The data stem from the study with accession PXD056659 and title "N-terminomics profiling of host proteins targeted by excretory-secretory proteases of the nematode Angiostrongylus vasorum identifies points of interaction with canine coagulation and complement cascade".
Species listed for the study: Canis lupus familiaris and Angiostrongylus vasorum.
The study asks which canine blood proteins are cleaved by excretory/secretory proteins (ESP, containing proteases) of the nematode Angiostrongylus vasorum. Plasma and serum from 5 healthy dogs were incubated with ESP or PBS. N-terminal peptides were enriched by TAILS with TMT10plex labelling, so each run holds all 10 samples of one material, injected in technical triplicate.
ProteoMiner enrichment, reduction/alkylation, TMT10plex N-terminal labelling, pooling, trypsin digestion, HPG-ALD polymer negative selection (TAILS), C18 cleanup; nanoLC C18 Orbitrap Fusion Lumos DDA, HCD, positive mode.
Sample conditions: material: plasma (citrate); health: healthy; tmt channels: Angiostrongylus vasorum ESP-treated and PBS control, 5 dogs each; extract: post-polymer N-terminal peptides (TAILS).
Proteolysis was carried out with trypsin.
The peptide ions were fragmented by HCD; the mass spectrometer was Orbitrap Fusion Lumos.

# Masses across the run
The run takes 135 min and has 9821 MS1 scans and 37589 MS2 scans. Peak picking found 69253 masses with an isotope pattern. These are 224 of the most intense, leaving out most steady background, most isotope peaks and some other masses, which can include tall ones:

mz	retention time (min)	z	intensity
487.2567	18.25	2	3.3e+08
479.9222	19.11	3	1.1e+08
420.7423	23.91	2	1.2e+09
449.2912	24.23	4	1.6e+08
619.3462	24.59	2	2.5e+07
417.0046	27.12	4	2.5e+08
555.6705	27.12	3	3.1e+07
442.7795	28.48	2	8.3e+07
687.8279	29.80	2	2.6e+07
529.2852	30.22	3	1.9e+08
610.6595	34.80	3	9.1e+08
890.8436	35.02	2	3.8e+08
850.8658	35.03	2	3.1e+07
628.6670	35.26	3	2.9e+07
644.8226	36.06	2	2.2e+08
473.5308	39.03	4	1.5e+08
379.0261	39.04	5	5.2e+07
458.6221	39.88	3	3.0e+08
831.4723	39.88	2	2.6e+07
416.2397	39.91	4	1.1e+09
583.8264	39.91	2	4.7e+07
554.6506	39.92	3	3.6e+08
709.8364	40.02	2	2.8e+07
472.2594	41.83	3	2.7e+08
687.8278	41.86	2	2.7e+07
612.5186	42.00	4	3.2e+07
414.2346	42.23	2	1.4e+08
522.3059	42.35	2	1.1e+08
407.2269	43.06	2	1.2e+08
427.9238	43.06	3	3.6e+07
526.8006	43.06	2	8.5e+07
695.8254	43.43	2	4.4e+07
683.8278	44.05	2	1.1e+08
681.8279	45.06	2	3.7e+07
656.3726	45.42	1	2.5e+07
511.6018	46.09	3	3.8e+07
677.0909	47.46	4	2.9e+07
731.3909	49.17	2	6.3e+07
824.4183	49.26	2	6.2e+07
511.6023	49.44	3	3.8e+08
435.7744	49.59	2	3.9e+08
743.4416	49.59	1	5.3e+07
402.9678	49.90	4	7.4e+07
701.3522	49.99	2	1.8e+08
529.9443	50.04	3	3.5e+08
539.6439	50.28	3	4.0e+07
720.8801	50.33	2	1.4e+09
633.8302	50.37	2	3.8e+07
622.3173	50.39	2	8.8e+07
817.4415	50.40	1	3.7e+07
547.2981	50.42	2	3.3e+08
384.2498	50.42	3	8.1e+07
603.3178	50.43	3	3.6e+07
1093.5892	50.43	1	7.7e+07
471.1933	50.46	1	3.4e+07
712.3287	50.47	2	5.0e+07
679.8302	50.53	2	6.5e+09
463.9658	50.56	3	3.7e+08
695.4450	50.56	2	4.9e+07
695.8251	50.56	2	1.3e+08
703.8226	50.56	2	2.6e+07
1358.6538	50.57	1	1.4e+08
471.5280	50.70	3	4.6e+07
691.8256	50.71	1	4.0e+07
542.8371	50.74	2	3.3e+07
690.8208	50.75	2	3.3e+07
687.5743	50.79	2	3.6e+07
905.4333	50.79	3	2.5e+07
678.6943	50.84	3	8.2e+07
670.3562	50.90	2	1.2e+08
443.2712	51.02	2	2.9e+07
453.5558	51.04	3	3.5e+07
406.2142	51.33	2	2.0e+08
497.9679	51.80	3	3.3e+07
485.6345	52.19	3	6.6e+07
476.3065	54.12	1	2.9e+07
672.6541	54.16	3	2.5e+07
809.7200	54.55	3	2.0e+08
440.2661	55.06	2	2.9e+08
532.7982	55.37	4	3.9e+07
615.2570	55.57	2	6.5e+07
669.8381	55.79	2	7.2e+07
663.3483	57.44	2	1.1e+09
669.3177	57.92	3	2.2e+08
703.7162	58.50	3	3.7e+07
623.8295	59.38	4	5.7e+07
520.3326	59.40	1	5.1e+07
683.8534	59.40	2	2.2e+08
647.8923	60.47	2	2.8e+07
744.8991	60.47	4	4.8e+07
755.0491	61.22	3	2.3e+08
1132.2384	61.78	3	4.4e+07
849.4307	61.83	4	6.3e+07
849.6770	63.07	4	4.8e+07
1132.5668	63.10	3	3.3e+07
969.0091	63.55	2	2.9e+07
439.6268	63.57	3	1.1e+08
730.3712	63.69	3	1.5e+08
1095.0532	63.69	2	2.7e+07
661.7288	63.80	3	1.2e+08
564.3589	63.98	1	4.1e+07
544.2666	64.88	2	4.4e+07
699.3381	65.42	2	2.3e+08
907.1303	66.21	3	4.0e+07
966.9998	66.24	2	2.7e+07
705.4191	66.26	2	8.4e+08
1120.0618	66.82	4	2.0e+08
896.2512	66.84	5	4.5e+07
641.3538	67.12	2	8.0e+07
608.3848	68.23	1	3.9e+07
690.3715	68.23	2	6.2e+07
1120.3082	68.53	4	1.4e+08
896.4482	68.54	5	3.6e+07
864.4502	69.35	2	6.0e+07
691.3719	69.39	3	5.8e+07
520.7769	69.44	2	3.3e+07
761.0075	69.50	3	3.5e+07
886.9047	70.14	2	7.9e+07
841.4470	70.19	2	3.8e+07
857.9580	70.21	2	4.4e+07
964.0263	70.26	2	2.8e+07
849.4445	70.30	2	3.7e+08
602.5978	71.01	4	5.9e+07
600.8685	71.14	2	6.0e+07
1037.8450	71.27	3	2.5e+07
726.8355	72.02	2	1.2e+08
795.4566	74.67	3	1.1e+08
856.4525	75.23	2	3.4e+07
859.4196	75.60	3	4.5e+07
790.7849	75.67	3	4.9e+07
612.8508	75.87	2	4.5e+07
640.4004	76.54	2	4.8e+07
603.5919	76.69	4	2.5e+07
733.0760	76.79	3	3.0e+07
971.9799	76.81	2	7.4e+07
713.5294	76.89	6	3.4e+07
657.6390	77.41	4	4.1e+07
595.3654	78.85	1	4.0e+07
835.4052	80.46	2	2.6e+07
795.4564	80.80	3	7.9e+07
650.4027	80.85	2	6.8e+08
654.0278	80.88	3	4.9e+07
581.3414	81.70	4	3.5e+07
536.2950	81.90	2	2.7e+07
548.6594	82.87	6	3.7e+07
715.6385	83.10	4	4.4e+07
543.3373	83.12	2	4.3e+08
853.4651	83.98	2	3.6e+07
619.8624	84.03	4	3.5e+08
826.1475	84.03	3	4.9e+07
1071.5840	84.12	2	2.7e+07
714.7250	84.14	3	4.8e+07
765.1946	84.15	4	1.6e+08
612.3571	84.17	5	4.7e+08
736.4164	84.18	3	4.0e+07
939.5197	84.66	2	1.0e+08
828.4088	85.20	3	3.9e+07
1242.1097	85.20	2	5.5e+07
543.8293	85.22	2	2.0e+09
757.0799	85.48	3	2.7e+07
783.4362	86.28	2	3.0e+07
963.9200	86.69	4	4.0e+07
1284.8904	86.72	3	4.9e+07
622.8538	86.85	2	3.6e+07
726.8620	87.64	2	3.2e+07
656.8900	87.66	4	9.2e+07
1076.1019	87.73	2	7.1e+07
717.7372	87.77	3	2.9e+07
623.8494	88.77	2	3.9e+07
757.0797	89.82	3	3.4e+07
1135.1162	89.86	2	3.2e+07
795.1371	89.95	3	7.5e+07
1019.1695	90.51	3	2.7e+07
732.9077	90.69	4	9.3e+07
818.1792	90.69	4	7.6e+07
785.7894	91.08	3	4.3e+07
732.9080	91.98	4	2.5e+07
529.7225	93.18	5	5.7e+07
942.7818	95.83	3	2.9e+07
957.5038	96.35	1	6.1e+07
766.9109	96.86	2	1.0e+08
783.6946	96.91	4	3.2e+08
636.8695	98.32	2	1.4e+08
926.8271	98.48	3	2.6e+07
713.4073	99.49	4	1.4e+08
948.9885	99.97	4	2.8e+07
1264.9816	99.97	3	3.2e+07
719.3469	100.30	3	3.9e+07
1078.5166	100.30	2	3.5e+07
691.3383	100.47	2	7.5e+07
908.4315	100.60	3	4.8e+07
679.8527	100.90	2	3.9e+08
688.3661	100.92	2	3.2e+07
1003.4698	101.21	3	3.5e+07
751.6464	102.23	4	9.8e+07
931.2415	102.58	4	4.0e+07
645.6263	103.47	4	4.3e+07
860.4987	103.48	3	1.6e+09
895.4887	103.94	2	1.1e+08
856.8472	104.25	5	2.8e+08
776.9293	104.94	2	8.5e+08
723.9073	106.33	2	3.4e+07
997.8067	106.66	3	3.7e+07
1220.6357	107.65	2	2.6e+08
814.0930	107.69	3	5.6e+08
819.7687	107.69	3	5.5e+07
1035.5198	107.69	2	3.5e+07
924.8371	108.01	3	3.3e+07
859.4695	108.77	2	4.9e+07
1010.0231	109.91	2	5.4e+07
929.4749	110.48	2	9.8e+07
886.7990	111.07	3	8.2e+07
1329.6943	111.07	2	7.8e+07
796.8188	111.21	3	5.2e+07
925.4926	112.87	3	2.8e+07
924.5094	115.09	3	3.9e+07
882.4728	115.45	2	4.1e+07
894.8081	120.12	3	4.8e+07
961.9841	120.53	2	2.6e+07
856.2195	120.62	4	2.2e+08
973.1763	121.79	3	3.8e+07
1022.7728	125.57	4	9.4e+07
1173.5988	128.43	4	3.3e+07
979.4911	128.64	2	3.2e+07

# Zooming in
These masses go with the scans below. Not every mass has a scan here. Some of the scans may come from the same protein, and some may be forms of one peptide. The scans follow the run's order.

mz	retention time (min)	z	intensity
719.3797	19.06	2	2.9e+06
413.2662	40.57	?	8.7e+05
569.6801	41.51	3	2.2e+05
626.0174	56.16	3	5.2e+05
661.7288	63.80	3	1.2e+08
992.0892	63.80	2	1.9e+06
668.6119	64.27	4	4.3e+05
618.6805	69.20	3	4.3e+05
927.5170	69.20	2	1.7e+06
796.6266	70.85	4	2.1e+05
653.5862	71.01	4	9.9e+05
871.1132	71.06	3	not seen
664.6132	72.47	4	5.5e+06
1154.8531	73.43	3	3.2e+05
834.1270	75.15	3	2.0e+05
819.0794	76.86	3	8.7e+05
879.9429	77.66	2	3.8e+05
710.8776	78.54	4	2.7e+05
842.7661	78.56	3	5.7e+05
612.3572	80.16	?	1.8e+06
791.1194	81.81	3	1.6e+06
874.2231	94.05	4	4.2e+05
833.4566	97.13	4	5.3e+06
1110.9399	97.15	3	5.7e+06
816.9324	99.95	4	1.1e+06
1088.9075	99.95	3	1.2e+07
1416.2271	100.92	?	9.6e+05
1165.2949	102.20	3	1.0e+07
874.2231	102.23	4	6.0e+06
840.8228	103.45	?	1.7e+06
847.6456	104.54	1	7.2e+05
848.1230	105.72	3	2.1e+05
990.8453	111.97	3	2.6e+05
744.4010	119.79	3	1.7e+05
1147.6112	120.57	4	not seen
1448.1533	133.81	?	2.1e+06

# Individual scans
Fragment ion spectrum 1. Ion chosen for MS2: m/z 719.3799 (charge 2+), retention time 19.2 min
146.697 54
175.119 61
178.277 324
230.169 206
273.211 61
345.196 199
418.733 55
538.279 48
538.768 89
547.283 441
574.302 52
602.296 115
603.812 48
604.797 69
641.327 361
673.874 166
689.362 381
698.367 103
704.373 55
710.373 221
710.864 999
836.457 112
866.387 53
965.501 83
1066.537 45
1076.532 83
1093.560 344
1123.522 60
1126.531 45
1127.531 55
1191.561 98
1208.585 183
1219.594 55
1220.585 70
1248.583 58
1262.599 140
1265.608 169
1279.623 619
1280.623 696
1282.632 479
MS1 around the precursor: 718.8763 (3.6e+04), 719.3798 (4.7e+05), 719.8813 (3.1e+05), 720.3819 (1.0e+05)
Peptide call: (tmt)-DQESC(cam)K(tmt)GR, probability 0.98
What each peak is: 175.12 [y1], 230.17 [cleaved tag], 345.20 [b1], 418.73 [y5++], 538.28 [y7-H2O++], 538.77 [y7-NH3++], 547.28 [y7++], 574.30 [a3], 602.30 [b3], 603.81 [b6++], 710.37 [precursor-H2O++], 710.86 [precursor-NH3++], 836.46 [y5], 965.50 [y6], 1076.53 [y7-NH3], 1093.56 [y7]

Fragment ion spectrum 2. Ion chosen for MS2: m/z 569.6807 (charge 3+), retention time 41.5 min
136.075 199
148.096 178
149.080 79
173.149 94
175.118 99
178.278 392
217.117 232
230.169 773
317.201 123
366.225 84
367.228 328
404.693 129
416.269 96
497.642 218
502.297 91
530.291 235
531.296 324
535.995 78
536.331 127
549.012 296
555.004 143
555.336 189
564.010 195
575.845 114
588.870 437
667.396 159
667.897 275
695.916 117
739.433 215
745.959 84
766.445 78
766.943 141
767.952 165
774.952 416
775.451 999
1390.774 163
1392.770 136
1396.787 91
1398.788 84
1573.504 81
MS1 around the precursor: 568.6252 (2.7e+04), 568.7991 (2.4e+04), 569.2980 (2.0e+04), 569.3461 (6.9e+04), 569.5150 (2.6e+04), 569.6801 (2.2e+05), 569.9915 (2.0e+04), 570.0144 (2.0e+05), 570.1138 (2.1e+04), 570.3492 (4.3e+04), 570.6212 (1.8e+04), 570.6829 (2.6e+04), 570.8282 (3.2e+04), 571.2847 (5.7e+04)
Peptide call: (tmt)-SVDK(tmt)STGK(tmt)PT, probability 0.55
What each peak is: 217.12 [y2], 230.17 [cleaved tag], 317.20 [b1], 416.27 [b2], 531.30 [b3], 588.87 [y7++], 695.92 [y9++], 745.96 [b8++]

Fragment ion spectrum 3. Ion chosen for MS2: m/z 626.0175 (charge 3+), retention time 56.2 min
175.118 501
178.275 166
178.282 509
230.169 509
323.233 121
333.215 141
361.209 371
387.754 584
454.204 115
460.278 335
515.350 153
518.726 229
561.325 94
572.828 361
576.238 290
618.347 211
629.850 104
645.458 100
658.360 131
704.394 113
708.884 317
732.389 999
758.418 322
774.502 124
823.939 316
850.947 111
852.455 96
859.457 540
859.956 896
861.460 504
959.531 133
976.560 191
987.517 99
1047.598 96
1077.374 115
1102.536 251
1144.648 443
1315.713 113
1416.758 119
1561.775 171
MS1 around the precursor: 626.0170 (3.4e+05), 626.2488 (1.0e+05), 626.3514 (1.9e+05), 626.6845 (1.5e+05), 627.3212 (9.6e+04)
Peptide call: (tmt)-MVTGNPASDEIK(tmt)R, probability 0.99
What each peak is: 175.12 [y1], 230.17 [cleaved tag], 323.23 [y3++], 333.22 [a1], 361.21 [b1], 387.75 [y4++], 460.28 [b2], 515.35 [y2-NH3], 561.33 [b3], 572.83 [y8++], 618.35 [b4], 629.85 [y9++], 645.46 [y3], 658.36 [y10++], 704.39 [a5], 708.88 [y11++], 732.39 [b5], 758.42 [y12++], 774.50 [y4], 959.53 [y6-NH3], 976.56 [y6], 987.52 [b8], 1047.60 [y7], 1102.54 [b9], 1144.65 [y8], 1315.71 [y10], 1416.76 [y11]

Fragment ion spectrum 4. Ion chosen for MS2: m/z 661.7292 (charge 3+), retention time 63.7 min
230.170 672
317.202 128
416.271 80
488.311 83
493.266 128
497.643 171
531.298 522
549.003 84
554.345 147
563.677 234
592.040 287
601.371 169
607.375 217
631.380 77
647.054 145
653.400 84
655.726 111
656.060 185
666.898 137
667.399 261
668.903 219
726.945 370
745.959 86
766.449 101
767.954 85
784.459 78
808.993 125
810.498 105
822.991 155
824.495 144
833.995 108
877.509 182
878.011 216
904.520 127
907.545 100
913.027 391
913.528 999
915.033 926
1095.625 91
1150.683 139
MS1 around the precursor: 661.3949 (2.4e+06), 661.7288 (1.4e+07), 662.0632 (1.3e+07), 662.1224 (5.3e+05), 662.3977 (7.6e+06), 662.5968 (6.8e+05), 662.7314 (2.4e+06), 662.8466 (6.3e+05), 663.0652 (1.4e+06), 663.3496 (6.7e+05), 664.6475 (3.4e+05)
Peptide call: (tmt)-SVDK(tmt)STGK(tmt)PTLY, probability 0.99
What each peak is: 230.17 [cleaved tag], 317.20 [b1], 416.27 [b2], 493.27 [y4], 531.30 [b3], 655.73 [precursor-H2O+++], 656.06 [precursor-NH3+++], 726.95 [y9++], 745.96 [b8++], 784.46 [y10++], 834.00 [y11++], 907.55 [y6], 1095.63 [y8]

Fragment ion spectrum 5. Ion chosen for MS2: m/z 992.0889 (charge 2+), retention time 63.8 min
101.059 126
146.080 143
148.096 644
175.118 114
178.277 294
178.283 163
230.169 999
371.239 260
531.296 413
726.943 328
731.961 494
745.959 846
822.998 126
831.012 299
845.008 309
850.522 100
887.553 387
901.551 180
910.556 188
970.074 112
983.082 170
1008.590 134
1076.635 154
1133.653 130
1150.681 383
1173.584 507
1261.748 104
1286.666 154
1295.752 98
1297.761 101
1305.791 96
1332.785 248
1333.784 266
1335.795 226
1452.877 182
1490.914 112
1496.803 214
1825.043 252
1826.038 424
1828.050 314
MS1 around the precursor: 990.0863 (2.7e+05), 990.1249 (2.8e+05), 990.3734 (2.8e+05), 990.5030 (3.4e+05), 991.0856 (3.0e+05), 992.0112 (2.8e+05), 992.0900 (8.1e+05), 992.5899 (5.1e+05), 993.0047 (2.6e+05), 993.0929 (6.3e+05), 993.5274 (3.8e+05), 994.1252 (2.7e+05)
The same neutral mass as scan 4, in a different charge state and at about the same time. Shared peaks include scan 4's b3, b8++ and y9++.
Peptide call: (tmt)-SVDK(tmt)STGK(tmt)PTLY, probability 0.99
What each peak is: 230.17 [cleaved tag], 531.30 [b3], 726.94 [y9++], 745.96 [b8++], 845.01 [b10++], 850.52 [y5], 901.55 [b11++], 983.08 [precursor-H2O++], 1008.59 [y7], 1076.64 [b6], 1133.65 [b7], 1452.88 [y9], 1490.91 [b8]

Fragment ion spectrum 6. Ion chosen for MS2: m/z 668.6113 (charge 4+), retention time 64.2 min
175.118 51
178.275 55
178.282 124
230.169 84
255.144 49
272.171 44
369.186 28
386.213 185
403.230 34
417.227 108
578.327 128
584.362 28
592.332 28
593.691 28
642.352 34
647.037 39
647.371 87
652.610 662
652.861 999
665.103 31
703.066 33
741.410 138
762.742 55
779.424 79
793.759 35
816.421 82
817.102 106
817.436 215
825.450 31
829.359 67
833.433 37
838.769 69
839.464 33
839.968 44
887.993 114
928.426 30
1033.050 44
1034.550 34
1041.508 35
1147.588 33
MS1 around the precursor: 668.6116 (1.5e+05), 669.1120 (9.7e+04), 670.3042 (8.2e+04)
Peptide call: (tmt)-SLSC(cam)RPPM(ox)VK(tmt)LVC(cam)PADNPR, probability 0.90
What each peak is: 175.12 [y1], 230.17 [cleaved tag], 255.14 [y2-NH3], 272.17 [y2], 369.19 [y3-NH3], 386.21 [y3], 417.23 [b5++], 652.61 [precursor-CH4SO++++], 652.86 [precursor-CH4SO++++ 13C], 762.74 [b16+++], 816.42 [b5-NH3], 829.36 [y7], 928.43 [y8], 1041.51 [y9]

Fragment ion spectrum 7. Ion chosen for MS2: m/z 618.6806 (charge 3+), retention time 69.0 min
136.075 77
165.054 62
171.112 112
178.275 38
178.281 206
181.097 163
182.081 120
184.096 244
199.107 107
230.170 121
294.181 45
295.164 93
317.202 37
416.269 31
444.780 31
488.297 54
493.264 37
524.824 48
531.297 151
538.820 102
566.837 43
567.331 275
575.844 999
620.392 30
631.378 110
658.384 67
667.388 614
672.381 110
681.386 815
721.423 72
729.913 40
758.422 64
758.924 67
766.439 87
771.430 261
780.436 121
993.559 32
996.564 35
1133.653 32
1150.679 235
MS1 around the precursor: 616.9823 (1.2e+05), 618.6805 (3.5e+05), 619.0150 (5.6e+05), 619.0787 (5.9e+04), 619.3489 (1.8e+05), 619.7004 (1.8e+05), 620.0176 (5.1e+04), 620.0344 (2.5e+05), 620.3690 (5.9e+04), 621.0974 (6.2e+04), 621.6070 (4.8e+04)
Relative to scan 5, this peptide measures about 129.14 Da lighter. The peaks in common include that scan's b3 and b7. Shifted by that mass, divided by the ion's charge: that scan's b8++ to 681.39, b10++ to 780.44.
Peptide call: (tmt)-SVDK(tmt)STGK(succ)PTLY, probability 0.90
What each peak is: 136.08 [Y immonium], 182.08 [y1], 230.17 [cleaved tag], 295.16 [y2], 317.20 [b1], 416.27 [b2], 444.78 [b4++], 488.30 [b5++], 493.26 [y4], 531.30 [b3], 538.82 [b6++], 567.33 [b7++], 672.38 [b8-H2O++], 681.39 [b8++], 729.91 [b9++], 771.43 [b10-H2O++], 780.44 [b10++], 1133.65 [b7]

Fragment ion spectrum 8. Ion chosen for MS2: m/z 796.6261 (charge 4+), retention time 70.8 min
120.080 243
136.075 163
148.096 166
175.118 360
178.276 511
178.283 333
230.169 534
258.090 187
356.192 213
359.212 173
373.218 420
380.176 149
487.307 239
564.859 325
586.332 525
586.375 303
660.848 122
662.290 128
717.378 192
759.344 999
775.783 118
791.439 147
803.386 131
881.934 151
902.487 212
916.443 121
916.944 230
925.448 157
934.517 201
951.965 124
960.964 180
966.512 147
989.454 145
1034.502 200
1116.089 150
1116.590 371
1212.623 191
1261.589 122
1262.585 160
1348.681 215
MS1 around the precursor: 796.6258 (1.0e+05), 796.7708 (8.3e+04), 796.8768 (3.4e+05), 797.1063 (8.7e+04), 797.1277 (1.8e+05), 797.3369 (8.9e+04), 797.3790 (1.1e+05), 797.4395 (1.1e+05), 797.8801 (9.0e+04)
Peptide call: (tmt)-SVAVYGQYGGHPC(cam)VGSAFETQPC(cam)EPTR, probability 0.90
What each peak is: 120.08 [F immonium], 136.08 [Y immonium], 175.12 [y1], 230.17 [cleaved tag], 258.09 [PC(cam) internal], 356.19 [y3-NH3], 373.22 [y3], 380.18 [y6++], 487.31 [b3], 586.38 [b4], 662.29 [y5], 759.34 [y6], 803.39 [b13++], 934.52 [b7], 1261.59 [b22++], 1348.68 [b11]

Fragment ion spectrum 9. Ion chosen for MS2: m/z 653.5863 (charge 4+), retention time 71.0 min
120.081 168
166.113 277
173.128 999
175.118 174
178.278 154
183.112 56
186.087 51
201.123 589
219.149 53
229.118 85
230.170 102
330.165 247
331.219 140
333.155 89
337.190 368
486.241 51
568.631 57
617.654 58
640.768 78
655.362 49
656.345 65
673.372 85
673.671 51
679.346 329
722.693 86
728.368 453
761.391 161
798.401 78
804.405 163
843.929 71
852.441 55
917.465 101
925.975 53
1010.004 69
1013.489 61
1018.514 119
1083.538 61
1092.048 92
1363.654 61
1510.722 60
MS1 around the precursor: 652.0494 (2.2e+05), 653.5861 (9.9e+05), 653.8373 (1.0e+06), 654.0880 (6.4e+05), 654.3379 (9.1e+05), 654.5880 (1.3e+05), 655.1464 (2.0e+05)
Peptide call: SIEVFGQFNGQK(tmt)C(cam)VDAVGDRR, probability 0.99
What each peak is: 120.08 [F immonium], 166.11 [y2++], 173.13 [a2], 175.12 [y1], 183.11 [b2-H2O], 186.09 [GQ internal], 201.12 [b2], 229.12 [EV internal], 230.17 [cleaved tag], 330.17 [b3], 331.22 [y2], 333.16 [FGQ internal], 337.19 [y6++], 486.24 [y4-NH3], 568.63 [y13+++], 617.65 [y14+++], 655.36 [y6-H2O], 656.35 [y6-NH3], 673.37 [y6], 679.35 [y16+++], 728.37 [y17+++], 804.41 [y19+++], 843.93 [y13-NH3++], 852.44 [y13++], 917.47 [y14-NH3++], 925.98 [y14++], 1010.00 [y16-NH3++], 1018.51 [y16++], 1083.54 [b18++], 1092.05 [y17++]

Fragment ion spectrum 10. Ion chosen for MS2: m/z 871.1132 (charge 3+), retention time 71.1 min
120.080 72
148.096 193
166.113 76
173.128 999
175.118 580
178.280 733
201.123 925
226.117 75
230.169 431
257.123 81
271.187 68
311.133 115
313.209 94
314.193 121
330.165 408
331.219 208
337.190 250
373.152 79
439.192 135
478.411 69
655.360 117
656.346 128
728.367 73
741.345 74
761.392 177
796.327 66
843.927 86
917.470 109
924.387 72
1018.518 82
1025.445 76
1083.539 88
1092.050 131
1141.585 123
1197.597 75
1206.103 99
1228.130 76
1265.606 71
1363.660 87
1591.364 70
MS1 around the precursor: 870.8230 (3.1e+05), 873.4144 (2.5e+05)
Same neutral mass as scan 9, at another charge and at about the same time. The peaks in common include scan 9's b3, b18++, y1, y2, y2++, y6++, y16++ and y17++.
Peptide call: SIEVFGQFNGQK(tmt)C(cam)VDAVGDRR, probability 0.90
What each peak is: 120.08 [F immonium], 166.11 [y2++], 173.13 [a2], 175.12 [y1], 201.12 [b2], 230.17 [cleaved tag], 313.21 [y2-H2O], 314.19 [y2-NH3], 330.17 [b3], 331.22 [y2], 337.19 [y6++], 655.36 [y6-H2O], 656.35 [y6-NH3], 761.39 [y18+++], 843.93 [y13-NH3++], 917.47 [y14-NH3++], 1018.52 [y16++], 1083.54 [b18++], 1092.05 [y17++], 1141.59 [y18++], 1197.60 [y19-NH3++], 1206.10 [y19++]

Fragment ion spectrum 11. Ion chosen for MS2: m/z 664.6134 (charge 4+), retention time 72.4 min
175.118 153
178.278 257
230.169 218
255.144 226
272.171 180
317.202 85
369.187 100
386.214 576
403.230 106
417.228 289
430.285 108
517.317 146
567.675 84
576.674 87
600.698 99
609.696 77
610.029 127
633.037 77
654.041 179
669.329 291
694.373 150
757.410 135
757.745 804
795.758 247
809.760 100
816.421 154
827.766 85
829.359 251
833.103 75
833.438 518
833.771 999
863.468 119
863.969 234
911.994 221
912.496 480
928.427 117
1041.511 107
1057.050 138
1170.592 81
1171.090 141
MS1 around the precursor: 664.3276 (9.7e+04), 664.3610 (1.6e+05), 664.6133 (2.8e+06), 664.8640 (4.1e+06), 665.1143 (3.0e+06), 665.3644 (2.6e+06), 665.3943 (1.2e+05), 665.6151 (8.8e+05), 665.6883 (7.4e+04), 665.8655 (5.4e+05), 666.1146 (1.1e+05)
Against scan 6, this peptide measures about 15.99 Da lighter. Shared peaks include scan 6's b5++, y1, y2, y3, y7, y8 and y9. Moved by the same mass, divided by the ion's charge: that scan's b16+++ to 757.41.
Peptide call: (tmt)-SLSC(cam)RPPMVK(tmt)LVC(cam)PADNPR, probability 0.99
What each peak is: 175.12 [y1], 230.17 [cleaved tag], 255.14 [y2-NH3], 272.17 [y2], 317.20 [b1], 369.19 [y3-NH3], 386.21 [y3], 417.23 [b5++], 430.29 [b2], 517.32 [b3], 576.67 [b11+++], 609.70 [b12+++], 610.03 [b12+++ 13C], 669.33 [y6], 757.41 [b16+++], 816.42 [b5-NH3], 829.36 [y7], 863.47 [y13++], 863.97 [y13++ 13C], 911.99 [y14++], 912.50 [b6-H2O], 928.43 [y8], 1041.51 [y9]

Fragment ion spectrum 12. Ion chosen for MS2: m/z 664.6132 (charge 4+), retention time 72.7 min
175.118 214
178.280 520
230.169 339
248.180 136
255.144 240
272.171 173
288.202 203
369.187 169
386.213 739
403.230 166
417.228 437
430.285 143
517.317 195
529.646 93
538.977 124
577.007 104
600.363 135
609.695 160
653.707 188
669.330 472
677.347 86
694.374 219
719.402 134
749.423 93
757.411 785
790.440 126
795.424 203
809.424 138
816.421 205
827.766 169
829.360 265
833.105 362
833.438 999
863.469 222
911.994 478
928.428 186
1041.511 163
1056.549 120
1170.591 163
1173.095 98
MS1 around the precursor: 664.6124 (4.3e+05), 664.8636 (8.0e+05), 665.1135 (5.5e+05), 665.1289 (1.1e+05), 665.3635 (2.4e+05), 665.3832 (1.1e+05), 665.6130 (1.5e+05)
Same precursor as scan 11 and at about the same time. Shared peaks include that scan's y2, y3, y6, y7, y8, y9, y13++ and y14++.
Peptide call: (tmt)-SLSC(cam)RPPMVK(tmt)LVC(cam)PADNPR, probability 0.99
What each peak is: 175.12 [y1], 230.17 [cleaved tag], 255.14 [y2-NH3], 272.17 [y2], 369.19 [y3-NH3], 386.21 [y3], 417.23 [b5++], 430.29 [b2], 517.32 [b3], 538.98 [b10+++], 609.70 [b12+++], 669.33 [y6], 677.35 [b4], 749.42 [y11++], 757.41 [b16+++], 795.42 [b17+++], 816.42 [b5-NH3], 829.36 [y7], 863.47 [y13++], 911.99 [y14++], 928.43 [y8], 1041.51 [y9]

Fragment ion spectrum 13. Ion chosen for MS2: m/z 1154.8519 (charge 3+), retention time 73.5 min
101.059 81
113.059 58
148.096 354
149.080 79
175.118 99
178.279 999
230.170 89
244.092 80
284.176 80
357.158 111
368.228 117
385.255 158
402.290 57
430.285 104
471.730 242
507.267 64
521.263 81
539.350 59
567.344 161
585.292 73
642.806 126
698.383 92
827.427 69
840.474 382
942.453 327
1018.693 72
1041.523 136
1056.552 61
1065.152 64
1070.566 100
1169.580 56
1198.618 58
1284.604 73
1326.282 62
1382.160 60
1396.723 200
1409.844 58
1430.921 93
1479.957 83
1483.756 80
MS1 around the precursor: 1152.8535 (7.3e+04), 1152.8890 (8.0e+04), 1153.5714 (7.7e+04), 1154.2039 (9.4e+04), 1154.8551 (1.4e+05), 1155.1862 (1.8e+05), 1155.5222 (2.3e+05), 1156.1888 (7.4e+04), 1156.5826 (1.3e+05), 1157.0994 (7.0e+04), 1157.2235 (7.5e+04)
Peptide call: (tmt)-SIHMEDVQDQC(cam)SC(cam)C(cam)SPTQTEPMQVPLR, probability 0.99
What each peak is: 175.12 [y1], 230.17 [cleaved tag], 244.09 [QD internal], 284.18 [b3++], 357.16 [PMQ internal], 368.23 [y3-NH3], 385.26 [y3], 402.29 [a2], 430.29 [b2], 471.73 [b6++], 521.26 [b7++], 539.35 [a3], 567.34 [b3], 585.29 [b8++], 642.81 [b9++], 698.38 [b4], 827.43 [b5], 840.47 [y7], 942.45 [b6], 1041.52 [b7], 1070.57 [y9], 1169.58 [b8], 1198.62 [y10], 1284.60 [b9], 1396.72 [y12], 1483.76 [y13]

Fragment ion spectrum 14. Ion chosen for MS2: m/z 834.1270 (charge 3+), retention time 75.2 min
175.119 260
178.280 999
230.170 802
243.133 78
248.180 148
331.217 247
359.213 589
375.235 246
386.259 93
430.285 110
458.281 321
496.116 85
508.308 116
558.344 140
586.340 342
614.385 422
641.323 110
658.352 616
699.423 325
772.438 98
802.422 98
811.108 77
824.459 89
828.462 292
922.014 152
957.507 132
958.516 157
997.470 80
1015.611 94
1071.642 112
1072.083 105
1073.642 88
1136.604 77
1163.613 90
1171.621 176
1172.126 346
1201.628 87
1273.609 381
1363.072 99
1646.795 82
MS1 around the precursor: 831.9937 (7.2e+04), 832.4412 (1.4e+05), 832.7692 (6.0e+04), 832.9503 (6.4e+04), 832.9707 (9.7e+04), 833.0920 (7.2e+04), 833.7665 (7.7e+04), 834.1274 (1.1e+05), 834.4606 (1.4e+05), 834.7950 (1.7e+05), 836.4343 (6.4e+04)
Peptide call: (tmt)-EVQLEESGEDLVK(tmt)PGGSLR, probability 0.40
What each peak is: 175.12 [y1], 230.17 [cleaved tag], 331.22 [a1], 359.21 [b1], 375.24 [y3], 430.29 [a2], 458.28 [b2], 558.34 [a3], 586.34 [b3], 699.42 [b4], 772.44 [y13++], 828.46 [b5], 957.51 [b6], 958.52 [b6 13C]

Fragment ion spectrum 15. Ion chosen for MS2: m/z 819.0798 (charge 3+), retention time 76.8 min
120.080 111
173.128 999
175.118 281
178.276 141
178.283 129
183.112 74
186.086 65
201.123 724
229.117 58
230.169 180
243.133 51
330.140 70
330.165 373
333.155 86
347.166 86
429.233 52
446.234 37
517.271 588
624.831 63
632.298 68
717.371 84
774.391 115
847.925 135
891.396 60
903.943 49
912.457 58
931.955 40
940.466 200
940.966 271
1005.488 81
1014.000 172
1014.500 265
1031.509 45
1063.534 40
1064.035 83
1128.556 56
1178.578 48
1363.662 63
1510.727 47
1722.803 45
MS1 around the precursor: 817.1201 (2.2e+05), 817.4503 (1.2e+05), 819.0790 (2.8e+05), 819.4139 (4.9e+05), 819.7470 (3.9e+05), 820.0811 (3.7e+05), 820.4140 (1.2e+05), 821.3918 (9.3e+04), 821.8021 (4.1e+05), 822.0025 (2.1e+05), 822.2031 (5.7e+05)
Against scan 9, the neutral mass is about 156.10 Da lighter. Shared peaks include scan 9's b2, b3 and y1. Moved by the same mass, divided by the ion's charge: scan 9's y6 to 517.27 (y5 here), y13++ to 774.39 (y12++ here), y14++ to 847.93 (y13++ here), y16++ to 940.47 (y15++ here), y17++ to 1014.00 (y16++ here).
Peptide call: SIEVFGQFNGQK(tmt)C(cam)VDAVGDR, probability 0.99
What each peak is: 120.08 [F immonium], 173.13 [a2], 175.12 [y1], 183.11 [b2-H2O], 186.09 [GQ internal], 201.12 [b2], 229.12 [EV internal], 230.17 [cleaved tag], 243.13 [IE internal], 330.14 [y3-NH3], 330.17 [b3], 333.16 [FGQ internal], 347.17 [y3], 429.23 [b4], 446.23 [y4], 517.27 [y5], 624.83 [y9++], 632.30 [y6], 717.37 [y11++], 774.39 [y12++], 847.93 [y13++], 891.40 [y8], 931.96 [y15-NH3++], 940.47 [y15++], 940.97 [y15++ 13C], 1014.00 [y16++], 1014.50 [y16++ 13C], 1063.53 [y17++], 1064.04 [y17++ 13C]

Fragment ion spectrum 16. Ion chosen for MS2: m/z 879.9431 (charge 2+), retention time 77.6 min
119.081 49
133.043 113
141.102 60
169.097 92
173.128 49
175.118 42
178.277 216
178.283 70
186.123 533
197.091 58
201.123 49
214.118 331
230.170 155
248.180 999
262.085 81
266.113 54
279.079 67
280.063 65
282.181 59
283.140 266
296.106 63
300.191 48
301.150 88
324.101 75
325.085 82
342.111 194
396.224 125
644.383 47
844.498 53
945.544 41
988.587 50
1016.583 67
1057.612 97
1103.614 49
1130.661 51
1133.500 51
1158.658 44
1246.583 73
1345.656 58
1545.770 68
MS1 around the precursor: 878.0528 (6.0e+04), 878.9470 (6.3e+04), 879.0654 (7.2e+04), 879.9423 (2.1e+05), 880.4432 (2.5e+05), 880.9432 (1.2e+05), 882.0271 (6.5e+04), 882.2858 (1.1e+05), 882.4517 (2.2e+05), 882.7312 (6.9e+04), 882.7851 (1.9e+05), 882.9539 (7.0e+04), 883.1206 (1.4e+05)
Peptide call: (tmt)-NVSLVLSDTASTC(cam)Y, probability 0.60
What each peak is: 133.04 [C(cam) immonium], 230.17 [cleaved tag], 324.10 [y2-H2O], 342.11 [y2], 1057.61 [b8], 1130.66 [a9], 1158.66 [b9]

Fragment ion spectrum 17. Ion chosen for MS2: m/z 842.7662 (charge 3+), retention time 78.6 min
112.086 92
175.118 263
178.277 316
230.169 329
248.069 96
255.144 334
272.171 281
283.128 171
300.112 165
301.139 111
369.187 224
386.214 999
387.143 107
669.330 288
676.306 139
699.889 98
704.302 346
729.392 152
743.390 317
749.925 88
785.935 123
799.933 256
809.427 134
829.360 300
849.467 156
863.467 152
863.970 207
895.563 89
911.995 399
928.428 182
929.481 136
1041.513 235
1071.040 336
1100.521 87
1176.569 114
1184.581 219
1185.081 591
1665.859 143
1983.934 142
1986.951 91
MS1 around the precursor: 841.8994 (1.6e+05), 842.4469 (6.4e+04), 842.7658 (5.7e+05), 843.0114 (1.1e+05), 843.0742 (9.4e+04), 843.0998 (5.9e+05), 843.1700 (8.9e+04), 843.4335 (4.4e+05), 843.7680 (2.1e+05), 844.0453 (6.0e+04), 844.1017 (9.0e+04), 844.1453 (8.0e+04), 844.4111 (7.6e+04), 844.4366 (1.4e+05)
Peptide call: (tmt)-SLSC(cam)RPPMVK(succ)LVC(cam)PADNPR, probability 0.30
What each peak is: 112.09 [R-NH3 immonium], 175.12 [y1], 230.17 [cleaved tag], 248.07 [SC(cam) internal], 255.14 [y2-NH3], 272.17 [y2], 369.19 [y3-NH3], 386.21 [y3], 669.33 [y6], 743.39 [b10++], 799.93 [b11++], 829.36 [y7], 849.47 [b12++], 928.43 [y8], 929.48 [b13++], 1041.51 [y9], 1071.04 [b16++]

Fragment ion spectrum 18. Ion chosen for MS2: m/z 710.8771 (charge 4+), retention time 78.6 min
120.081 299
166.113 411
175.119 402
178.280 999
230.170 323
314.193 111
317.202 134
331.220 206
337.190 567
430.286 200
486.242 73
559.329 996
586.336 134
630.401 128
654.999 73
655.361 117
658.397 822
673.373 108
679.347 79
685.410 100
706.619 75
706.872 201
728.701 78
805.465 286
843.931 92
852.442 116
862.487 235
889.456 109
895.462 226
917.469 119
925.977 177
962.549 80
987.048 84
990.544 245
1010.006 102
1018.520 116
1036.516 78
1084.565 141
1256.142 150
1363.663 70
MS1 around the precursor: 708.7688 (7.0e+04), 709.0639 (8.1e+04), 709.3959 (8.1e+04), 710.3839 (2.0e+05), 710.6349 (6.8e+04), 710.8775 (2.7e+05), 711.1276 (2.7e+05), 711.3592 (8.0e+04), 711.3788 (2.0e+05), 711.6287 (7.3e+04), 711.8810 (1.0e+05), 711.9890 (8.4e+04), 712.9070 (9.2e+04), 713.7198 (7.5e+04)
Compared with scan 10, this peptide measures about 229.16 Da heavier. Recurring here: that scan's y1, y2, y2++, y6++ and y16++. Moved by the same mass: that scan's b2 to 430.29, b3 to 559.33.
Peptide call: (tmt)-SIEVFGQFNGQK(tmt)C(cam)VDAVGDRR, probability 0.99
What each peak is: 120.08 [F immonium], 166.11 [y2++], 175.12 [y1], 230.17 [cleaved tag], 314.19 [y2-NH3], 317.20 [b1], 331.22 [y2], 337.19 [y6++], 430.29 [b2], 486.24 [y4-NH3], 559.33 [b3], 630.40 [a4], 655.36 [y6-H2O], 658.40 [b4], 673.37 [y6], 679.35 [y16+++], 706.62 [precursor-NH3++++], 706.87 [precursor-NH3++++ 13C], 805.47 [b5], 843.93 [y13-NH3++], 852.44 [y13++], 862.49 [b6], 889.46 [b20+++], 917.47 [y14-NH3++], 925.98 [y14++], 962.55 [a7], 990.54 [b7], 1010.01 [y16-NH3++], 1018.52 [y16++], 1084.57 [b15++]

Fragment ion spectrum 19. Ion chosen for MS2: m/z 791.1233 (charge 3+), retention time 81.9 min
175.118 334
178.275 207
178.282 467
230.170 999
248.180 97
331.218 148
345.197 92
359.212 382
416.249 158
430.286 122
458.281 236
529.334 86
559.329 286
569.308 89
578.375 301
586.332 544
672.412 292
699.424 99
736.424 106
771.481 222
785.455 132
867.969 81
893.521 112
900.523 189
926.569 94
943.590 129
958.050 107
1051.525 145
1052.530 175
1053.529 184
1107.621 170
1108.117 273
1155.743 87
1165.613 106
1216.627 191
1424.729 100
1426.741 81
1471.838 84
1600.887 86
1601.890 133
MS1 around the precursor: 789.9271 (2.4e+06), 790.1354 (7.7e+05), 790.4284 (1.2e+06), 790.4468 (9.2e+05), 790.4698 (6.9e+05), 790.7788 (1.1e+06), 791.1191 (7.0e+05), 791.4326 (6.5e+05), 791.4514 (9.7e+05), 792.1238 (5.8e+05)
Peptide call: (tmt)-EVTLVESGGDLVK(tmt)PGGSLR, probability 0.75
What each peak is: 175.12 [y1], 230.17 [cleaved tag], 331.22 [a1], 359.21 [b1], 430.29 [a2], 458.28 [b2], 559.33 [b3], 569.31 [y6-NH3], 578.38 [y9++], 586.33 [y6], 672.41 [b4], 736.42 [y13++], 771.48 [b5], 785.46 [precursor-NH3+++], 893.52 [b13++], 900.52 [b6], 926.57 [y7-NH3], 943.59 [y7], 1155.74 [y9], 1216.63 [b10], 1471.84 [y13], 1600.89 [y14], 1601.89 [y14 13C]

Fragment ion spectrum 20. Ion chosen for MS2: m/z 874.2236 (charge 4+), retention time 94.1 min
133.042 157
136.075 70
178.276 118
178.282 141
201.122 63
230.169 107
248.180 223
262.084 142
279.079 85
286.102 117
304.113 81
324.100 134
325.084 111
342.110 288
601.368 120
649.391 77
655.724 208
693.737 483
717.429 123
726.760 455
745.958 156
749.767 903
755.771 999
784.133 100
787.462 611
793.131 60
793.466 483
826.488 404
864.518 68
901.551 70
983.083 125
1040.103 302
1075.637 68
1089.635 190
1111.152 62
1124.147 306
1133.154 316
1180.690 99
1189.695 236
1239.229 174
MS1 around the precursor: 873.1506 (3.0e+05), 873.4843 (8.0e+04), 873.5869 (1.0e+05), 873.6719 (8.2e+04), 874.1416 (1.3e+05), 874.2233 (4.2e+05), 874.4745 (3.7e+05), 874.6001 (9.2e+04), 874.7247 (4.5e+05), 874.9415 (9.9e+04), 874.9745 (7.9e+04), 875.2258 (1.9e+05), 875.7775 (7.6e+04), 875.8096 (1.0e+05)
Peptide call: (tmt)-SVDK(tmt)STGK(tmt)PTLYNVSLVLSDTASTC(cam)Y, probability 0.90
What each peak is: 133.04 [C(cam) immonium], 136.08 [Y immonium], 201.12 [SL internal], 230.17 [cleaved tag], 262.08 [TC(cam) internal], 286.10 [SDT-H2O internal], 304.11 [SDT internal], 324.10 [y2-H2O], 342.11 [y2], 601.37 [b11+++], 655.72 [b12+++], 693.74 [b13+++], 726.76 [b14+++], 745.96 [b8++], 755.77 [b15+++], 793.47 [b16+++], 826.49 [b17+++], 901.55 [b11++], 983.08 [b12++], 1040.10 [b13++], 1089.64 [b14++], 1124.15 [b15-H2O++], 1133.15 [b15++], 1180.69 [b16-H2O++], 1189.70 [b16++], 1239.23 [b17++]

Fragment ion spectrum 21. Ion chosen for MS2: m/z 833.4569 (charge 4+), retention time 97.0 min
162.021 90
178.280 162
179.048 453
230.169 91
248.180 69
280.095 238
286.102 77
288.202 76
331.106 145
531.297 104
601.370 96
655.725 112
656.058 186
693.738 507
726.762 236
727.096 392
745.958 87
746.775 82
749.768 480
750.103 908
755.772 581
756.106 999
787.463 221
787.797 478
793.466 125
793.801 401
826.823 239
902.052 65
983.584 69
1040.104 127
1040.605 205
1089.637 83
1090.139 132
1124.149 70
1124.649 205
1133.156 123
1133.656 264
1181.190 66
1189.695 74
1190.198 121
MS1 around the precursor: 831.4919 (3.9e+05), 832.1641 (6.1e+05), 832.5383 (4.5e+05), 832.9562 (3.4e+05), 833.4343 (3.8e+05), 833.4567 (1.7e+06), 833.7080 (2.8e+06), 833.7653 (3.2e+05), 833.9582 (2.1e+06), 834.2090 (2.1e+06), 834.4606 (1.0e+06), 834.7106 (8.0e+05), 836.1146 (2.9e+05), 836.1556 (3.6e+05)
Against scan 20, this peptide measures about 163.07 Da lighter. The peaks in common include that scan's b13++, b13+++, b14++, b14+++, b15++, b15+++, b16++ and b16+++. Shifted by that mass: that scan's y2 to 179.05 (y1 here).
Peptide call: (tmt)-SVDK(tmt)STGK(tmt)PTLYNVSLVLSDTASTC(cam), probability 0.90
What each peak is: 179.05 [y1], 230.17 [cleaved tag], 280.10 [y2], 531.30 [b3], 601.37 [b11+++], 655.73 [b12+++], 656.06 [b12+++ 13C], 693.74 [b13+++], 726.76 [b14+++], 727.10 [b14+++ 13C], 745.96 [b8++], 755.77 [b15+++], 756.11 [b15+++ 13C], 793.47 [b16+++], 1040.10 [b13++], 1040.61 [b13++ 13C], 1089.64 [b14++], 1090.14 [b14++ 13C], 1124.15 [b15-H2O++], 1124.65 [b15-NH3++], 1133.16 [b15++], 1133.66 [b7], 1181.19 [b16-NH3++], 1189.70 [b16++], 1190.20 [b16++ 13C]

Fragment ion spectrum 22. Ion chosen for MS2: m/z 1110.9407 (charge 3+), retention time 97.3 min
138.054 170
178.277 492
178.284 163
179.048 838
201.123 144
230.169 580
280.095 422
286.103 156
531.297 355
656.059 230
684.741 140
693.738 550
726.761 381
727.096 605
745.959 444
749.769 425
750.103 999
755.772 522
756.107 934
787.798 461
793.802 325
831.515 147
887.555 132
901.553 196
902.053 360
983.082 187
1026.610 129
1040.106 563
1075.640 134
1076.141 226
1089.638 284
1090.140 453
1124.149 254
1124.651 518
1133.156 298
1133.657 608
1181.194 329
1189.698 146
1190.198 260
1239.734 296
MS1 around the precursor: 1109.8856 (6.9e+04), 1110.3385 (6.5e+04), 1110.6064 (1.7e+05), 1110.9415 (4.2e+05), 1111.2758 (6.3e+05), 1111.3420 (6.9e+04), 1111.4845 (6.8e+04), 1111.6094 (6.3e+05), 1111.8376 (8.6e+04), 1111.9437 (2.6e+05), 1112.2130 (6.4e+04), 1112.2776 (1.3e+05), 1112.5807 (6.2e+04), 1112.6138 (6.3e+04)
The same neutral mass as scan 21, in a different charge state and at about the same time. The peaks in common include that scan's b7, b8++, b13++, b14++, b15++, b16++, y1 and y2.
Peptide call: (tmt)-SVDK(tmt)STGK(tmt)PTLYNVSLVLSDTASTC(cam), probability 0.90
What each peak is: 179.05 [y1], 230.17 [cleaved tag], 280.10 [y2], 531.30 [b3], 745.96 [b8++], 901.55 [b11++], 902.05 [b11++ 13C], 983.08 [b12++], 1040.11 [b13++], 1089.64 [b14++], 1090.14 [b14++ 13C], 1124.15 [b15-H2O++], 1124.65 [b15-NH3++], 1133.16 [b15++], 1133.66 [b7], 1181.19 [b16-NH3++], 1189.70 [b16++], 1190.20 [b16++ 13C]

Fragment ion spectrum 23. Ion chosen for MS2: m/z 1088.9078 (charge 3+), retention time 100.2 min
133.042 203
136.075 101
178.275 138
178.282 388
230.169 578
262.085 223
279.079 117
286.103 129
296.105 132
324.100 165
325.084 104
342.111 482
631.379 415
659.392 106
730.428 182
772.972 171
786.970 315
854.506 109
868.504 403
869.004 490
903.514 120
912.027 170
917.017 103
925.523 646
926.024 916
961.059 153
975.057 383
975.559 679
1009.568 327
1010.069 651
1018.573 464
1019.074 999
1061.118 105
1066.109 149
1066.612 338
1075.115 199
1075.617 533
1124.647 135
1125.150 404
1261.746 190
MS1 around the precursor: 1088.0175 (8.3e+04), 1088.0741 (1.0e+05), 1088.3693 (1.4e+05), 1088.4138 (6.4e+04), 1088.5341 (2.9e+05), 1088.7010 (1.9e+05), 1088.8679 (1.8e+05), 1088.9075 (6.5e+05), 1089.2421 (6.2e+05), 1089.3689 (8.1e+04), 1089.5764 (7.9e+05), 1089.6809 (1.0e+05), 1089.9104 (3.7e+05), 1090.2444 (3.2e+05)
Compared with scan 20, this peptide measures about 229.16 Da lighter. Recurring here: that scan's y2. Shifted by that mass, divided by the ion's charge: that scan's b8++ to 631.38, b11++ to 786.97, b12++ to 868.50, b13++ to 925.52, b14++ to 975.06.
Peptide call: SVDK(tmt)STGK(tmt)PTLYNVSLVLSDTASTC(cam)Y, probability 0.90
What each peak is: 133.04 [C(cam) immonium], 136.08 [Y immonium], 230.17 [cleaved tag], 262.09 [TC(cam) internal], 324.10 [y2-H2O], 342.11 [y2], 631.38 [b8++], 659.39 [b4], 730.43 [b10++], 786.97 [b11++], 868.50 [b12++], 869.00 [b12++ 13C], 917.02 [b13-NH3++], 925.52 [b13++], 926.02 [b13++ 13C], 975.06 [b14++], 975.56 [b14++ 13C], 1009.57 [b15-H2O++], 1010.07 [b15-NH3++], 1018.57 [b15++], 1019.07 [b15++ 13C], 1066.11 [b16-H2O++], 1066.61 [b16-H2O++ 13C], 1075.12 [b16++], 1124.65 [b17++], 1261.75 [b8]

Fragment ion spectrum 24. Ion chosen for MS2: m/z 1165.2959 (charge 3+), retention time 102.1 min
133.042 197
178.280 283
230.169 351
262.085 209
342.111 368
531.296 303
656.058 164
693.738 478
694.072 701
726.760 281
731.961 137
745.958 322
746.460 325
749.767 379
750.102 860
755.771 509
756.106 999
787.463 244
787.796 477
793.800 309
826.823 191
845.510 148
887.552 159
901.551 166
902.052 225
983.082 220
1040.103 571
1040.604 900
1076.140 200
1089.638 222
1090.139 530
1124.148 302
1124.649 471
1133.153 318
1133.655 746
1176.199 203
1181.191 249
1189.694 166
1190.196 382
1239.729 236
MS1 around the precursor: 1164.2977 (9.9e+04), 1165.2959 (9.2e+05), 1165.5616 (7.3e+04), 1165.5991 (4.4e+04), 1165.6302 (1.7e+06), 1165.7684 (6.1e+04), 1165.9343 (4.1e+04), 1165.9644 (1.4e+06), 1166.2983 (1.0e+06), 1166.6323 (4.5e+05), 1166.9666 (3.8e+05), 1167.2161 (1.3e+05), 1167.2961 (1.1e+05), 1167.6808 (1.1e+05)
The same neutral mass as scan 20, in a different charge state, but 8 min later. The peaks in common include scan 20's b8++, b11++, b12++, b13++, b14++, b15++, b16++ and y2.
Peptide call: (tmt)-SVDK(tmt)STGK(tmt)PTLYNVSLVLSDTASTC(cam)Y, probability 0.90
What each peak is: 133.04 [C(cam) immonium], 230.17 [cleaved tag], 342.11 [y2], 531.30 [b3], 745.96 [b8++], 746.46 [b8++ 13C], 901.55 [b11++], 902.05 [b11++ 13C], 983.08 [b12++], 1040.10 [b13++], 1040.60 [b13++ 13C], 1089.64 [b14++], 1090.14 [b14++ 13C], 1124.15 [b15-H2O++], 1124.65 [b15-NH3++], 1133.15 [b15++], 1133.66 [b7], 1181.19 [b16-NH3++], 1189.69 [b16++], 1190.20 [b16++ 13C]

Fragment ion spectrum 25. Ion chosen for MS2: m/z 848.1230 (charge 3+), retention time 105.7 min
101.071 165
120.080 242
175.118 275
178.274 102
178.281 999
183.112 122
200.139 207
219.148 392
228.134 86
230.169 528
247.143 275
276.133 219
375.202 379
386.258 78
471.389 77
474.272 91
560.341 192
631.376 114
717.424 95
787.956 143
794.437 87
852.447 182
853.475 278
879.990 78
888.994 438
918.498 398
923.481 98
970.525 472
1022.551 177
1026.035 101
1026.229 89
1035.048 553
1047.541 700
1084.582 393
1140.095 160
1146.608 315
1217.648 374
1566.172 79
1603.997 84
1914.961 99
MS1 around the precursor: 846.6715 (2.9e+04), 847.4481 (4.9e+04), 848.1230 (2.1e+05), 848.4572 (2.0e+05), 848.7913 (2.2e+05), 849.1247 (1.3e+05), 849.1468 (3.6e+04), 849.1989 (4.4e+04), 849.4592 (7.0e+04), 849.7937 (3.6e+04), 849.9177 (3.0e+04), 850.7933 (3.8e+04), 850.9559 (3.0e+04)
Peptide call: VFQVEYAMK(tmt)AVENSSTAIGIR, probability 0.99
What each peak is: 101.07 [Q immonium], 120.08 [F immonium], 175.12 [y1], 200.14 [QV-CO internal], 219.15 [a2], 228.13 [QV internal], 230.17 [cleaved tag], 247.14 [b2], 276.13 [FQ internal], 375.20 [b3], 474.27 [b4], 560.34 [AMK(tmt) internal], 631.38 [AMK(tmt)A internal], 717.42 [y7], 787.96 [y13++], 853.48 [y14++], 879.99 [y15-H2O++], 888.99 [y15++], 918.50 [y9], 970.53 [y16++], 1026.04 [y17-H2O++], 1035.05 [y17++], 1047.54 [y10], 1084.58 [y18++], 1140.10 [y19-NH3++], 1146.61 [y11], 1217.65 [y12]

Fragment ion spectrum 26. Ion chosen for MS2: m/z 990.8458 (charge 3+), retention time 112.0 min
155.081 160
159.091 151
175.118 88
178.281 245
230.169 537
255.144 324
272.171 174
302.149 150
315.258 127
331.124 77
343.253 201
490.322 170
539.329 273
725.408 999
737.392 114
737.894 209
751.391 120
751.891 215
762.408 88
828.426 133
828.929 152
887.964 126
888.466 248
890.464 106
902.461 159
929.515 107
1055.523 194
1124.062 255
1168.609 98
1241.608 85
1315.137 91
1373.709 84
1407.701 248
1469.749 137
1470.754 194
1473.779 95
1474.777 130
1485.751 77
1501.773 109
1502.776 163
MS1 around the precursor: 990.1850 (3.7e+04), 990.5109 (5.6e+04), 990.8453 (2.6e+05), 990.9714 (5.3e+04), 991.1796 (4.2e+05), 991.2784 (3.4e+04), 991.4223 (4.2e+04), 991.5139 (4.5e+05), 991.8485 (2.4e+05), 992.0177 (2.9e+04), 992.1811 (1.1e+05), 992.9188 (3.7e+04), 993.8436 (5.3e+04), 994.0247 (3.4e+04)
Peptide call: (tmt)-LFWNRPSGGAGEPGFISQDWPGLPR, probability 0.90
What each peak is: 155.08 [PG internal], 159.09 [W immonium], 175.12 [y1], 230.17 [cleaved tag], 255.14 [y2-NH3], 272.17 [y2], 302.15 [PGF internal], 315.26 [a1], 331.12 [SQD internal], 343.25 [b1], 490.32 [b2], 539.33 [y5], 725.41 [y6], 751.39 [b12++], 751.89 [b12++ 13C], 828.43 [b14++], 828.93 [b14++ 13C], 929.52 [b5-NH3], 1055.52 [y9], 1168.61 [y10], 1469.75 [y13], 1470.75 [y13 13C], 1473.78 [a12], 1474.78 [a12 13C], 1485.75 [precursor++], 1501.77 [b12], 1502.78 [b12 13C]

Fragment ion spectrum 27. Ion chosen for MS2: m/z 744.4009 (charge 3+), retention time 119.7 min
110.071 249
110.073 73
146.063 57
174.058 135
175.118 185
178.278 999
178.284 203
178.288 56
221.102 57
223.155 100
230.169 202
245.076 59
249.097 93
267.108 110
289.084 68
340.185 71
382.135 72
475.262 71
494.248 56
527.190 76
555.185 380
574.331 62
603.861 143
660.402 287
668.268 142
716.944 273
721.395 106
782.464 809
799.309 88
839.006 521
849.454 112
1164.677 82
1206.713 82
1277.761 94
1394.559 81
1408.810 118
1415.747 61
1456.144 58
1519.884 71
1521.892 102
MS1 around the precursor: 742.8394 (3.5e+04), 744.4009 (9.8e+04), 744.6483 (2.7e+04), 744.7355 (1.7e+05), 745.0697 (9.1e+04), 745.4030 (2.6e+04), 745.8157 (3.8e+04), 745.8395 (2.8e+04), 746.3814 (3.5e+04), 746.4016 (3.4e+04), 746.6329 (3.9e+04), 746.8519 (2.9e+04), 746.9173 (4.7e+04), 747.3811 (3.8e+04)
Peptide call: (ac)-MDEHLMLLK(tmt)QFVSNVR, probability 0.99
What each peak is: 110.07 [H immonium], 146.06 [a1], 174.06 [b1], 175.12 [y1], 230.17 [cleaved tag], 245.08 [DE internal], 249.10 [EH-H2O internal], 267.11 [EH internal], 289.08 [b2], 382.14 [DEH internal], 475.26 [y4], 527.19 [a4], 555.19 [b4], 574.33 [y5], 603.86 [y8++], 660.40 [y9++], 668.27 [b5], 716.94 [y10++], 721.40 [y6], 782.46 [y11++], 799.31 [b6], 839.01 [y12++], 849.45 [y7], 1206.71 [y8]

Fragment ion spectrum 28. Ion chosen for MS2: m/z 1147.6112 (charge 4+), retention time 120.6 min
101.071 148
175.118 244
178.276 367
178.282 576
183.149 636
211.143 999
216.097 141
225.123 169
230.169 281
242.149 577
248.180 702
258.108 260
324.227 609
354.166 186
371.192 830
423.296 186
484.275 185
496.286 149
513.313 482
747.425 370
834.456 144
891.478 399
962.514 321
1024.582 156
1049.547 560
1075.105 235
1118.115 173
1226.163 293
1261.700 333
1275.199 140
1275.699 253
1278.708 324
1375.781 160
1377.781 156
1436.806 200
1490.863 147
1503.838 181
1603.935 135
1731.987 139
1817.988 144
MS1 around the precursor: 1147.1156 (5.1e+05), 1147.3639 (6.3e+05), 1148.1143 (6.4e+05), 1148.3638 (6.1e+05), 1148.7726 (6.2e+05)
Peptide call: no confident match

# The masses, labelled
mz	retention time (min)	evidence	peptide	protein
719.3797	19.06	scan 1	(tmt)-DQESC(cam)K(tmt)GR	VTN
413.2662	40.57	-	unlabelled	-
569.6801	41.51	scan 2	(tmt)-SVDK(tmt)STGK(tmt)PT (uncertain)	Ig-like domain-containing protein (A0A8P0TLC0), if the peptide is right
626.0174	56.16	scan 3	(tmt)-MVTGNPASDEIK(tmt)R	VWF
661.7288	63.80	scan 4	(tmt)-SVDK(tmt)STGK(tmt)PTLY	Ig-like domain-containing protein (A0A8P0TLC0)
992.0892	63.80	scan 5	(tmt)-SVDK(tmt)STGK(tmt)PTLY	Ig-like domain-containing protein (A0A8P0TLC0)
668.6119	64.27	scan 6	(tmt)-SLSC(cam)RPPM(ox)VK(tmt)LVC(cam)PADNPR	VWF
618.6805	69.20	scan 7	(tmt)-SVDK(tmt)STGK(succ)PTLY	Ig-like domain-containing protein (A0A8P0TLC0)
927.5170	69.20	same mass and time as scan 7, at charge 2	(tmt)-SVDK(tmt)STGK(succ)PTLY	Ig-like domain-containing protein (A0A8P0TLC0)
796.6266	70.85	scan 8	(tmt)-SVAVYGQYGGHPC(cam)VGSAFETQPC(cam)EPTR	Complement component C7 (A0A8P0T2K7)
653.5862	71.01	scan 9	SIEVFGQFNGQK(tmt)C(cam)VDAVGDRR	Complement component C9 (A0A8C0SMY1)
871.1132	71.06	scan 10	SIEVFGQFNGQK(tmt)C(cam)VDAVGDRR	Complement component C9 (A0A8C0SMY1)
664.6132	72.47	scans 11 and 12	(tmt)-SLSC(cam)RPPMVK(tmt)LVC(cam)PADNPR	VWF
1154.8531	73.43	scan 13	(tmt)-SIHMEDVQDQC(cam)SC(cam)C(cam)SPTQTEPMQVPLR	VWF
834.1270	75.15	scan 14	(tmt)-EVQLEESGEDLVK(tmt)PGGSLR (only a guess)	-
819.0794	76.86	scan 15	SIEVFGQFNGQK(tmt)C(cam)VDAVGDR	Complement component C9 (A0A8C0SMY1)
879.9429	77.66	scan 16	(tmt)-NVSLVLSDTASTC(cam)Y (uncertain)	Ig-like domain-containing protein (A0A8P0TLC0), if the peptide is right
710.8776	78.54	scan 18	(tmt)-SIEVFGQFNGQK(tmt)C(cam)VDAVGDRR	Complement component C9 (A0A8C0SMY1)
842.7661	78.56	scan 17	(tmt)-SLSC(cam)RPPMVK(succ)LVC(cam)PADNPR (only a guess)	VWF, if the peptide is right
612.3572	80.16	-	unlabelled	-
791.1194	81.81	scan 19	(tmt)-EVTLVESGGDLVK(tmt)PGGSLR (uncertain)	-
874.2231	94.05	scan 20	(tmt)-SVDK(tmt)STGK(tmt)PTLYNVSLVLSDTASTC(cam)Y	Ig-like domain-containing protein (A0A8P0TLC0)
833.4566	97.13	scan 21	(tmt)-SVDK(tmt)STGK(tmt)PTLYNVSLVLSDTASTC(cam)	Ig-like domain-containing protein (A0A8P0TLC0)
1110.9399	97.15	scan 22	(tmt)-SVDK(tmt)STGK(tmt)PTLYNVSLVLSDTASTC(cam)	Ig-like domain-containing protein (A0A8P0TLC0)
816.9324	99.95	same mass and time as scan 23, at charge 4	SVDK(tmt)STGK(tmt)PTLYNVSLVLSDTASTC(cam)Y	Ig-like domain-containing protein (A0A8P0TLC0)
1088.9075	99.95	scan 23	SVDK(tmt)STGK(tmt)PTLYNVSLVLSDTASTC(cam)Y	Ig-like domain-containing protein (A0A8P0TLC0)
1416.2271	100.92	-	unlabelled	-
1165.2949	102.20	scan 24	(tmt)-SVDK(tmt)STGK(tmt)PTLYNVSLVLSDTASTC(cam)Y	Ig-like domain-containing protein (A0A8P0TLC0)
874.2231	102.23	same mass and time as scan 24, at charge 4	(tmt)-SVDK(tmt)STGK(tmt)PTLYNVSLVLSDTASTC(cam)Y	Ig-like domain-containing protein (A0A8P0TLC0)
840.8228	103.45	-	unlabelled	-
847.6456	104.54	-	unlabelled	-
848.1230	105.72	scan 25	VFQVEYAMK(tmt)AVENSSTAIGIR	PSMA3
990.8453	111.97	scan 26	(tmt)-LFWNRPSGGAGEPGFISQDWPGLPR	VTN
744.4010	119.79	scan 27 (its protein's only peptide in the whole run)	(ac)-MDEHLMLLK(tmt)QFVSNVR	TPR_REGION domain-containing protein (A0A0K0CXF8) (rests on one peptide)
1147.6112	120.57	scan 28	unlabelled	-
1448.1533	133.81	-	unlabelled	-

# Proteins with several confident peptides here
- Scans 1 and 26: 2 peptides of Vitronectin (VTN, A0A8C0T6T8, Canis lupus). These scans cover residues 20-27 and 313-337 of its 470 residues.
- Scans 3, 6, 11, 12 and 13: 3 peptides of von Willebrand factor (VWF, Q28295, Canis lupus). These scans cover residues 764-782, 1606-1618 and 2761-2787 of its 2813 residues. Scan 17 may belong here too.
- Scans 4, 5, 7, 20, 21, 22, 23 and 24: 3 peptides of Ig-like domain-containing protein (A0A8P0TLC0, Canis lupus). These scans cover residues 101-126 of its 126 residues. Scans 2 and 16 may belong here too.
- Scans 9, 10, 15 and 18: 2 peptides of Complement component C9 (C9, A0A8C0SMY1, Canis lupus). These scans cover residues 66-86 of its 568 residues.